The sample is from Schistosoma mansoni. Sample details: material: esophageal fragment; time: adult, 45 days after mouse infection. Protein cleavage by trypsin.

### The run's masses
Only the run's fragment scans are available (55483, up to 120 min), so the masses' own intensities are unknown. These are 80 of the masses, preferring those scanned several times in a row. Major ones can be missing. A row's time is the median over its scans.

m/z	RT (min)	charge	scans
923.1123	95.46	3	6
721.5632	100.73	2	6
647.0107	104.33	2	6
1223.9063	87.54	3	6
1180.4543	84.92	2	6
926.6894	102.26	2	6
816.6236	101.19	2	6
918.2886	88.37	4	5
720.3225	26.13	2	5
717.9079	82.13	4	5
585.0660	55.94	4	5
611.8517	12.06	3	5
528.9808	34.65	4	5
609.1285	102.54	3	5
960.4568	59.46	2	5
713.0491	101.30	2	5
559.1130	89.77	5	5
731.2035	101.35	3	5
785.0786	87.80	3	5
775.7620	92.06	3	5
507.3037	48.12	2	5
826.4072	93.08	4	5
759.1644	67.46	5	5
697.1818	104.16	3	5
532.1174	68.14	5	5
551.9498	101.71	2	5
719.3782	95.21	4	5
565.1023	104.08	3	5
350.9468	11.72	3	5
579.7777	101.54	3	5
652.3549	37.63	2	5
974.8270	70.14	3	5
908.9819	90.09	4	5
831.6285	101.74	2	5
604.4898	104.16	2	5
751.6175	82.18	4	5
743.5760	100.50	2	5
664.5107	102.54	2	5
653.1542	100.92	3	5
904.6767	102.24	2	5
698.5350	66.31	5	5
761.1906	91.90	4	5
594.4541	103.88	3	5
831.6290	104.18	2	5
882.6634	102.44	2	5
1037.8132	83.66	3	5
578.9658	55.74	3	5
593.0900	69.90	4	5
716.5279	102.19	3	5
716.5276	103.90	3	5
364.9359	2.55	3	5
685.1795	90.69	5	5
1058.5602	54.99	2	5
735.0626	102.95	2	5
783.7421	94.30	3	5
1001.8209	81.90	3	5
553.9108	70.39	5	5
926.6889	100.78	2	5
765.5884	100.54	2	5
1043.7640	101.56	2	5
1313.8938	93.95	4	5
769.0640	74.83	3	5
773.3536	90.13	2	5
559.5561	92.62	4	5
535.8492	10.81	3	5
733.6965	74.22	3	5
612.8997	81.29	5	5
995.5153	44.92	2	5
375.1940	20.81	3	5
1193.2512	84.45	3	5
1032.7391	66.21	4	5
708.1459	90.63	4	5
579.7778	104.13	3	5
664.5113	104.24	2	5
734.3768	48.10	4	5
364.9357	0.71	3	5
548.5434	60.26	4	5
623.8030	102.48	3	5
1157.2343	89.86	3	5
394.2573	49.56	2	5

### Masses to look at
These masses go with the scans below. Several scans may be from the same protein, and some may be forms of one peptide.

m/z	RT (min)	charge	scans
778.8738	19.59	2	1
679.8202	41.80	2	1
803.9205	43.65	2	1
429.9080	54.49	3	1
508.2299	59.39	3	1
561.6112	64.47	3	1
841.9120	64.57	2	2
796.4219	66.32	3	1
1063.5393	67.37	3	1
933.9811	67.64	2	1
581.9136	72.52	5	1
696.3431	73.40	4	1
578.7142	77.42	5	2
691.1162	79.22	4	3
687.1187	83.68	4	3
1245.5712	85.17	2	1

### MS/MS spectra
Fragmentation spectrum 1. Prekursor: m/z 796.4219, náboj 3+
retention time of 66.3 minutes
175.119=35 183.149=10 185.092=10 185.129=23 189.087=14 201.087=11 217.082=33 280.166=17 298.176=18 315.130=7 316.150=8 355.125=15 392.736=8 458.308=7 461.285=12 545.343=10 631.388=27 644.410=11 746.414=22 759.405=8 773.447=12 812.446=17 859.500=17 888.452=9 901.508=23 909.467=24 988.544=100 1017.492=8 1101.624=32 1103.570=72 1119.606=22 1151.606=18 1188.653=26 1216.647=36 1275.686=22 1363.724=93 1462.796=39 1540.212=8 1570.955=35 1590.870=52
Candidates, best first: {"LAEENAPSIVFIDEIDAVGTKR": "99%"}
Source protein: 26S protease regulatory subunit, putative (A0A3Q0KT73)
Peaks accounted for: y1 175.119, PS internal 185.092, b2 185.129, AE internal 201.087, PSI-H2O internal 280.166, PSI internal 298.176, ENA internal 315.130, y4 461.285, y6 631.388, y7 746.414, y8 859.500, y9 988.544, y10 1103.570, y11 1216.647, y12 1363.724, y13 1462.796

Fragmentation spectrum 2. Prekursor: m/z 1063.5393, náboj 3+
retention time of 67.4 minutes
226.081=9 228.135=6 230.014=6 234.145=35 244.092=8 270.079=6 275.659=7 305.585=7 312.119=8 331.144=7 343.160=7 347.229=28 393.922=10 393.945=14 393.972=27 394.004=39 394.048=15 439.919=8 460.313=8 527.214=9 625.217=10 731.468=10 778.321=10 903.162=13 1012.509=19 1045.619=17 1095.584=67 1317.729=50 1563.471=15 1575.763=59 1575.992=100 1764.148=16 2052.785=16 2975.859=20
Candidates, best first: {"EAENTDSLQGFQLTHSLGGGTGSGLGTLLISK": "60%", "something else": "40%"}
Source protein: a variant or close relative of Tubulin beta chain (A0A3Q0KDZ1), if the peptide is right
Peaks accounted for: LGG internal 228.135, y2 234.145, b3-H2O 312.119, y3 347.229, y4 460.313, b5-H2O 527.214, y7 731.468, y11 1045.619, y15 1317.729

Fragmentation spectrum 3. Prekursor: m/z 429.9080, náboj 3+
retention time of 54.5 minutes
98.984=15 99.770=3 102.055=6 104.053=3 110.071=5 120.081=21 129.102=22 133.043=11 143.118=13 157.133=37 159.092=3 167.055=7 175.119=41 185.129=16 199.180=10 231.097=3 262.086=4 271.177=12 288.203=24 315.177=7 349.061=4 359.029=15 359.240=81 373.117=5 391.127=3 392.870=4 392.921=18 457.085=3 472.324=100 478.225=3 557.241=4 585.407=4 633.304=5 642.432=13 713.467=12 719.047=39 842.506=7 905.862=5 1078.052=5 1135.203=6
Candidates, best first: {"AIC(+57.02)TEAGLLALR": "99%"}
Source protein: 26S protease regulatory subunit, putative (A0A3Q0KT73)
Peaks accounted for: immonium E 102.055, immonium C(cam) 133.043, a2 157.133, y1 175.119, b2 185.129, TE internal 231.097, C(+57.02)T internal 262.086, y2-NH3 271.177, y2 288.203, y3 359.240, C(+57.02)TE-H2O internal 373.117, C(+57.02)TE internal 391.127, y4 472.324, b5-H2O 557.241, y5 585.407, y6 642.432, y7 713.467, y8 842.506

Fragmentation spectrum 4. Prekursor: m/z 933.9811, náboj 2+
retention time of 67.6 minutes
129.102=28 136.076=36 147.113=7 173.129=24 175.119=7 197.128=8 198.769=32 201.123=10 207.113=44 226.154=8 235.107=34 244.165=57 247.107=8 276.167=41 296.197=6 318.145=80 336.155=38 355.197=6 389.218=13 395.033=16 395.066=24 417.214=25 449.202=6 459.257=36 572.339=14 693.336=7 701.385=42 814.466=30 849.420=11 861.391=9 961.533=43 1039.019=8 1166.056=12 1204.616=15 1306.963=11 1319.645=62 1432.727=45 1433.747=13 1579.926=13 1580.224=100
Candidates, best first: {"AYTVLDNEFLELSQPK": "99%"}
Source protein: Large ribosomal subunit protein bL21m (A0A5K4FF22)
Peaks accounted for: y1-H2O 129.102, immonium Y 136.076, y1 147.113, TV-CO internal 173.129, TV internal 201.123, a2 207.113, y2-H2O 226.154, b2 235.107, y2 244.165, b3-H2O 318.145, b3 336.155, y3-NH3 355.197, b4-H2O 417.214, y4 459.257, y5 572.339, y6 701.385, y7 814.466, y8 961.533, y10 1204.616, y11 1319.645, y12 1432.727

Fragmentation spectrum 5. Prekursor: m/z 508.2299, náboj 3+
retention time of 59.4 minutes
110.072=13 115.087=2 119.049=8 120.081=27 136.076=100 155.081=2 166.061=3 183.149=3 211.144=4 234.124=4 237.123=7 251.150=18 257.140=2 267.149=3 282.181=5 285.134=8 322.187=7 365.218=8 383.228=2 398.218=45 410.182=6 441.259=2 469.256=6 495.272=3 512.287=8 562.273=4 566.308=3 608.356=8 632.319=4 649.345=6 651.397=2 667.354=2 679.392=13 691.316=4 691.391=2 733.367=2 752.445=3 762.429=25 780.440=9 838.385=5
Candidates, best first: {"FFENFFESHYR": "90%"}
Source protein: Solute carrier family 12 member 6 (A0A5K4F357)
Peaks accounted for: immonium H 110.072, immonium F 120.081, immonium Y 136.076, a2 267.149, y9(3+) 410.182, y4 562.273, y5 691.316, y6 838.385

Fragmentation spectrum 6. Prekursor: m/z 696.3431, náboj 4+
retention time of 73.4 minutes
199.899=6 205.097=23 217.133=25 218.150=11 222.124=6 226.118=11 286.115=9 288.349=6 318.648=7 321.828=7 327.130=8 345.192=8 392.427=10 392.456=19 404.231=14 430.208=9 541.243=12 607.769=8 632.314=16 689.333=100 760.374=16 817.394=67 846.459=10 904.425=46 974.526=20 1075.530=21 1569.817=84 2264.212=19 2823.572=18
Candidates, best first: {"AGPFGQLFRPDNFVFGQSGAGNNWAK": "90%"}
Source protein: Tubulin beta chain (A0A3Q0KDZ1)
Peaks accounted for: FG internal 205.097, y2 218.150, b3 226.118, GNN internal 286.115, PDN internal 327.130, y3 404.231, b5 430.208, b6-NH3 541.243, y5 632.314, y6 689.333, y7 760.374, y8 817.394, y9 904.425, b9 974.526

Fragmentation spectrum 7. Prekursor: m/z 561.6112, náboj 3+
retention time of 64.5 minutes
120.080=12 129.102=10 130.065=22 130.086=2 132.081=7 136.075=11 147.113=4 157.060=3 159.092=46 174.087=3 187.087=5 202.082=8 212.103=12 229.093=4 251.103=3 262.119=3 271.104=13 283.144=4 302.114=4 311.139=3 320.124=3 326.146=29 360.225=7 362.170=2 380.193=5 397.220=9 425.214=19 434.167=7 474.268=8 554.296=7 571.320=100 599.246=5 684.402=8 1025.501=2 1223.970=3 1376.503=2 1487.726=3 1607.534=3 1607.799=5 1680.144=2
Candidates, best first: {"NSSYFVDWIPNNVK": "99%"}
Source protein: Tubulin beta chain (A0A3Q0KDZ1)
Peaks accounted for: immonium F 120.080, y1-H2O 129.102, y1-NH3 130.086, immonium Y 136.075, y1 147.113, immonium W 159.092, a2 174.087, b2 202.082, PN internal 212.103, NN internal 229.093, SY internal 251.103, b3-H2O 271.104, YF-CO internal 283.144, DW internal 302.114, YF internal 311.139, PNN internal 326.146, y3 360.225, FVD internal 362.170, WIP internal 397.220, PNNV internal 425.214, b4-H2O 434.167, y4 474.268, y5-NH3 554.296, y5 571.320, b5 599.246, y6 684.402

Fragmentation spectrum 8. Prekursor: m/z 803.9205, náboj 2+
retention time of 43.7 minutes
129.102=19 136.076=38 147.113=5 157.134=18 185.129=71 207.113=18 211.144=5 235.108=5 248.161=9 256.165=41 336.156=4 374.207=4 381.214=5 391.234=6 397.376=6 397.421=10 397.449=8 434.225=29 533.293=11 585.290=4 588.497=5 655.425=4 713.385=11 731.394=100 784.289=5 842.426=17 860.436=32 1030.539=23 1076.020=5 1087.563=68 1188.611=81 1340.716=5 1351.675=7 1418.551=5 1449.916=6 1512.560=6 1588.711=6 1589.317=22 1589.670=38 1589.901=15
Candidates, best first: {"LAAYTGGIEPTVGETK": "99%"}
Source protein: Solute carrier family 12 member 6 (A0A5K4F357)
Peaks accounted for: y1-H2O 129.102, immonium Y 136.076, y1 147.113, a2 157.134, b2 185.129, AY-CO internal 207.113, AY internal 235.108, y2 248.161, b3 256.165, AYT internal 336.156, y4 434.225, y5 533.293, PTVGET internal 585.290, y7-H2O 713.385, y7 731.394, y8-H2O 842.426, y8 860.436, y10 1030.539, y11 1087.563, y12 1188.611, y13 1351.675

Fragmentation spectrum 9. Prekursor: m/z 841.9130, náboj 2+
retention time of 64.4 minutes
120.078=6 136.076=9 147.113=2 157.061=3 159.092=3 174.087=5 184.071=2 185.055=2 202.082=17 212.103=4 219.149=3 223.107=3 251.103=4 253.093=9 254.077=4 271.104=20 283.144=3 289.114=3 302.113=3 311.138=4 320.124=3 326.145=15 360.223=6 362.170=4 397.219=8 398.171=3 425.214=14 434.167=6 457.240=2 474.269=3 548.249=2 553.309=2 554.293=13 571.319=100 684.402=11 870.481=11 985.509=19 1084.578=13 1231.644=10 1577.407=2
Same neutral mass as scan 7, in a different charge state and at about the same time. The peaks in common include scan 7's b2, y1, y3, y4, y5 and y6.
Candidates, best first: {"NSSYFVDWIPNNVK": "99%"}
Source protein: Tubulin beta chain (A0A3Q0KDZ1)
Peaks accounted for: immonium Y 136.076, y1 147.113, immonium W 159.092, a2 174.087, b2-H2O 184.071, b2-NH3 185.055, b2 202.082, PN internal 212.103, SY-CO internal 223.107, SY internal 251.103, b3-H2O 271.104, YF-CO internal 283.144, b3 289.114, DW internal 302.113, YF internal 311.138, PNN internal 326.145, y3 360.223, FVD internal 362.170, SYF internal 398.171, PNNV internal 425.214, b4-H2O 434.167, y4-NH3 457.240, y4 474.269, FVDW internal 548.249, y5-NH3 554.293, y5 571.319, y6 684.402, y7 870.481, y8 985.509, y9 1084.578, y10 1231.644

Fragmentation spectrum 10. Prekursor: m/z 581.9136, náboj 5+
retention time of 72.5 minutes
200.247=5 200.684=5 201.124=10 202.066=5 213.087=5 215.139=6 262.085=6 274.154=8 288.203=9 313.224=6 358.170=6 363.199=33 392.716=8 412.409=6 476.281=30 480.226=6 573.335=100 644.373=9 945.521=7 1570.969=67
Candidates, best first: {"KLAVNM(+15.99)VPFPRLHFFM(+15.99)PGFAPLTSR": "90%"}
Source protein: Tubulin beta chain (A0A3Q0KDZ1)
Peaks accounted for: LT internal 215.139, NM(+15.99) internal 262.085, b3 313.224, y3 363.199, y4 476.281, y5 573.335, y6 644.373, y9 945.521

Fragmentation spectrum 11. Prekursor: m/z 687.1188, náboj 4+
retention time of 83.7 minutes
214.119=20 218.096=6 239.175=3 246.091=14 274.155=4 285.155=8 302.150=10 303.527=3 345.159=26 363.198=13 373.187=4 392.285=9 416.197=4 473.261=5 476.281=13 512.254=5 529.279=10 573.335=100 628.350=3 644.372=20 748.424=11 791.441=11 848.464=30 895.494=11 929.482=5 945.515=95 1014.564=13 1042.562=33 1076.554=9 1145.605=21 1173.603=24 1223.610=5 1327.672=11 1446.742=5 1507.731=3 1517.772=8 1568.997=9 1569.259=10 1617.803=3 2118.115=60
Relative to scan 10, the neutral mass is about 160.09 Da lighter. Shared peaks include scan 10's y3, y4, y5, y6 and y9.
Candidates, best first: {"LAVNMVPFPRLHFFMPGFAPLTSR": "99%"}
Source protein: Tubulin beta chain (A0A3Q0KDZ1)
Peaks accounted for: VN internal 214.119, NM-CO internal 218.096, NM internal 246.091, AVN internal 285.155, PGF internal 302.150, VNM internal 345.159, y3 363.198, PGFA internal 373.187, AVNM internal 416.197, y9(2+) 473.261, y4 476.281, b5-NH3 512.254, b5 529.279, y5 573.335, b6 628.350, y6 644.372, PFPRLH internal 748.424, y7 791.441, y8 848.464, y9 945.515, y10 1076.554, y11 1223.610, y18 2118.115

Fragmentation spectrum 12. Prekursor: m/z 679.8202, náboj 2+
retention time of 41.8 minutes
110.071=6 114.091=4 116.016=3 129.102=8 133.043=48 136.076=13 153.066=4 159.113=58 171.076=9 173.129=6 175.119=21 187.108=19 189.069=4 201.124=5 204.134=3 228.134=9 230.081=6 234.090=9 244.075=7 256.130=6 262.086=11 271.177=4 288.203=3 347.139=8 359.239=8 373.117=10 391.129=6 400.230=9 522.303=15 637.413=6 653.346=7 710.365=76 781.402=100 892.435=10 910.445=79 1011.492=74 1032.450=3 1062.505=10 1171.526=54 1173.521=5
Candidates, best first: {"SVC(+57.02)TEAGMYAIR picked at isotope +1": "90%"}
Source protein: 26S proteasome regulatory subunit 7 (G4V969)
Peaks accounted for: immonium C(cam) 133.043, immonium Y 136.076, a2 159.113, y1 175.119, b2 187.108, GM internal 189.069, C(+57.02)T-CO internal 234.090, C(+57.02)T-H2O internal 244.075, C(+57.02)T internal 262.086, y2-NH3 271.177, y2 288.203, b3 347.139, y3 359.239, C(+57.02)TE-H2O internal 373.117, C(+57.02)TE internal 391.129, y4 522.303, y5 653.346, y6 710.365, y7 781.402, y8-H2O 892.435, y8 910.445, y9 1011.492, y10 1171.526

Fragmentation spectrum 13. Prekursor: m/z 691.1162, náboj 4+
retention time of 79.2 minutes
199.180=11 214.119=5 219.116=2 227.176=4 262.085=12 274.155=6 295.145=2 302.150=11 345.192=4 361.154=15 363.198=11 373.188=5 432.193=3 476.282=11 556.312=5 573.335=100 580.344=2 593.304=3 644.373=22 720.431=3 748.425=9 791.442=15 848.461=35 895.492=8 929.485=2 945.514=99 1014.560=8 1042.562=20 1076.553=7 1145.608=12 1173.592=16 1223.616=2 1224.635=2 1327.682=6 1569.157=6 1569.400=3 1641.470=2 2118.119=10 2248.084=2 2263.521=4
Against scan 11, the neutral mass is about 15.99 Da heavier. Recurring here: scan 11's y4, y5, y6, y7, y8, y9, y10 and y11.
Candidates, best first: {"LAVNM(+15.99)VPFPRLHFFMPGFAPLTSR": "90%"}
Source protein: Tubulin beta chain (A0A3Q0KDZ1)
Peaks accounted for: VN internal 214.119, NM(+15.99) internal 262.085, FF internal 295.145, PGF internal 302.150, y3-H2O 345.192, VNM(+15.99) internal 361.154, y3 363.198, PGFA internal 373.188, AVNM(+15.99) internal 432.193, y4 476.282, y5-NH3 556.312, y5 573.335, b6-CH4SO 580.344, y6 644.373, PFPRLH internal 748.425, y7 791.442, y8 848.461, y9 945.514, y10 1076.553, y11 1223.616

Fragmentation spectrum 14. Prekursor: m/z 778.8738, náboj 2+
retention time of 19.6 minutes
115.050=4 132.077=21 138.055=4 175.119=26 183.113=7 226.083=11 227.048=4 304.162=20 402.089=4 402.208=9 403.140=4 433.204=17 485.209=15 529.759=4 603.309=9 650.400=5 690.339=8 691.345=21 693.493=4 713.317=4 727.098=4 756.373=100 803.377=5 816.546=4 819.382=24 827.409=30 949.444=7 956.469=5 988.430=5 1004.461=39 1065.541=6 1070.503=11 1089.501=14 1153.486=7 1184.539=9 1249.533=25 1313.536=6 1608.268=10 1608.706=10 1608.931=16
Candidates, best first: {"ISATNDQAPNQQNR": "90%"}
Source protein: Calpain catalytic domain-containing protein (A0A5K4EZZ4)
Peaks accounted for: y1 175.119, b2-H2O 183.113, NQQN internal 485.209, y6 756.373, y7 827.409, y9 1070.503, y10 1184.539
Likely also present: NQC(+57.02)M(+15.99)GQESAVEER, charge 2, m/z 777.32; its peaks: y2 304.162, b3 403.140, y3 433.204, y5 603.309, y6 690.339, y7 819.382, y9 1004.461

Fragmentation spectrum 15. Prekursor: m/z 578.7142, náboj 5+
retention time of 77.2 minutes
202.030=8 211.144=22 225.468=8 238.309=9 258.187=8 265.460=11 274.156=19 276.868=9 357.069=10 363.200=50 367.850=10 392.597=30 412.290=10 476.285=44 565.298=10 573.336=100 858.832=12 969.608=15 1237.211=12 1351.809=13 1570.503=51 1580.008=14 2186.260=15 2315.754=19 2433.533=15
Candidates, best first: {"KLAVNMVPFPRLHFFM(+15.99)PGFAPLTSR": "30%", "KLAVNM(+15.99)VPFPRLHFFMPGFAPLTSR": "30%", "something else": "40%"}
Source protein: Tubulin beta chain (A0A3Q0KDZ1), if the peptide is right
Peaks accounted for, taking the likeliest candidate: y3 363.200, b4 412.290, y4 476.285, y5 573.336

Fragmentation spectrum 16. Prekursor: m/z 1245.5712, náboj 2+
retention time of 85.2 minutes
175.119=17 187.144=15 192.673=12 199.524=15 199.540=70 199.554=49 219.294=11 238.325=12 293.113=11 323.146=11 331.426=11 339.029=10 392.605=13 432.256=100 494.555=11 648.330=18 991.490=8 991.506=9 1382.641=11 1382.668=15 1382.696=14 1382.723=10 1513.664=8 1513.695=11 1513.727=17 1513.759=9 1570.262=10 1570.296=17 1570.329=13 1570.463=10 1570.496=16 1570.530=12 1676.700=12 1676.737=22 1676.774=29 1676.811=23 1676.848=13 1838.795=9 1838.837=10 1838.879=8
Candidates, best first: {"TLGSEYYYMDYIETLTDGLSR": "90%"}
Source protein: Solute carrier family 12 member 6 (A0A5K4F357)
Peaks accounted for: y1 175.119, a2 187.144, y4 432.256, y6 648.330, y9 991.506, y12 1382.668, y13 1513.727, y14 1676.774

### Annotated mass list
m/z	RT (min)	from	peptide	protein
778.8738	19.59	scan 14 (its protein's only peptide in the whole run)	ISATNDQAPNQQNR	Calpain catalytic domain-containing protein (A0A5K4EZZ4) (rests on one peptide)
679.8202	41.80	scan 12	SVC(+57.02)TEAGMYAIR picked at isotope +1	26S proteasome regulatory subunit 7 (G4V969)
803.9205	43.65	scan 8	LAAYTGGIEPTVGETK	Solute carrier family 12 member 6 (A0A5K4F357)
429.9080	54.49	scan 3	AIC(+57.02)TEAGLLALR	26S protease regulatory subunit, putative (A0A3Q0KT73)
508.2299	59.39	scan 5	FFENFFESHYR	Solute carrier family 12 member 6 (A0A5K4F357)
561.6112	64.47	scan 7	NSSYFVDWIPNNVK	Tubulin beta chain (A0A3Q0KDZ1)
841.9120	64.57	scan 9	NSSYFVDWIPNNVK	Tubulin beta chain (A0A3Q0KDZ1)
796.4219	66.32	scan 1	LAEENAPSIVFIDEIDAVGTKR	26S protease regulatory subunit, putative (A0A3Q0KT73)
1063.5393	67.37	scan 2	EAENTDSLQGFQLTHSLGGGTGSGLGTLLISK (uncertain)	a variant or close relative of Tubulin beta chain (A0A3Q0KDZ1), if the peptide is right
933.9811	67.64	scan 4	AYTVLDNEFLELSQPK	Large ribosomal subunit protein bL21m (A0A5K4FF22)
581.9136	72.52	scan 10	KLAVNM(+15.99)VPFPRLHFFM(+15.99)PGFAPLTSR	Tubulin beta chain (A0A3Q0KDZ1)
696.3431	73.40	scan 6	AGPFGQLFRPDNFVFGQSGAGNNWAK	Tubulin beta chain (A0A3Q0KDZ1)
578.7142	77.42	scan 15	KLAVNMVPFPRLHFFM(+15.99)PGFAPLTSR (only a guess)	Tubulin beta chain (A0A3Q0KDZ1), if the peptide is right
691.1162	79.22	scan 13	LAVNM(+15.99)VPFPRLHFFMPGFAPLTSR	Tubulin beta chain (A0A3Q0KDZ1)
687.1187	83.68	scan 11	LAVNMVPFPRLHFFMPGFAPLTSR	Tubulin beta chain (A0A3Q0KDZ1)
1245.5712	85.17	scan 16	TLGSEYYYMDYIETLTDGLSR	Solute carrier family 12 member 6 (A0A5K4F357)

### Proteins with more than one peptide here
- Scans 1 and 3: 2 peptides of 26S protease regulatory subunit, putative (A0A3Q0KT73). These scans cover residues 269-290 and 393-404 of its 436 residues.
- Scans 5, 8 and 16: 3 peptides of Solute carrier family 12 member 6 (A0A5K4F357). These scans cover residues 77-92, 359-369 and 1131-1151 of its 1168 residues.
- Scans 6, 7, 9, 10, 11 and 13: 4 peptides of Tubulin beta chain (A0A3Q0KDZ1). These scans cover residues 78-103, 252-276 and 337-350 of its 443 residues. Scans 2 and 15 may belong here too.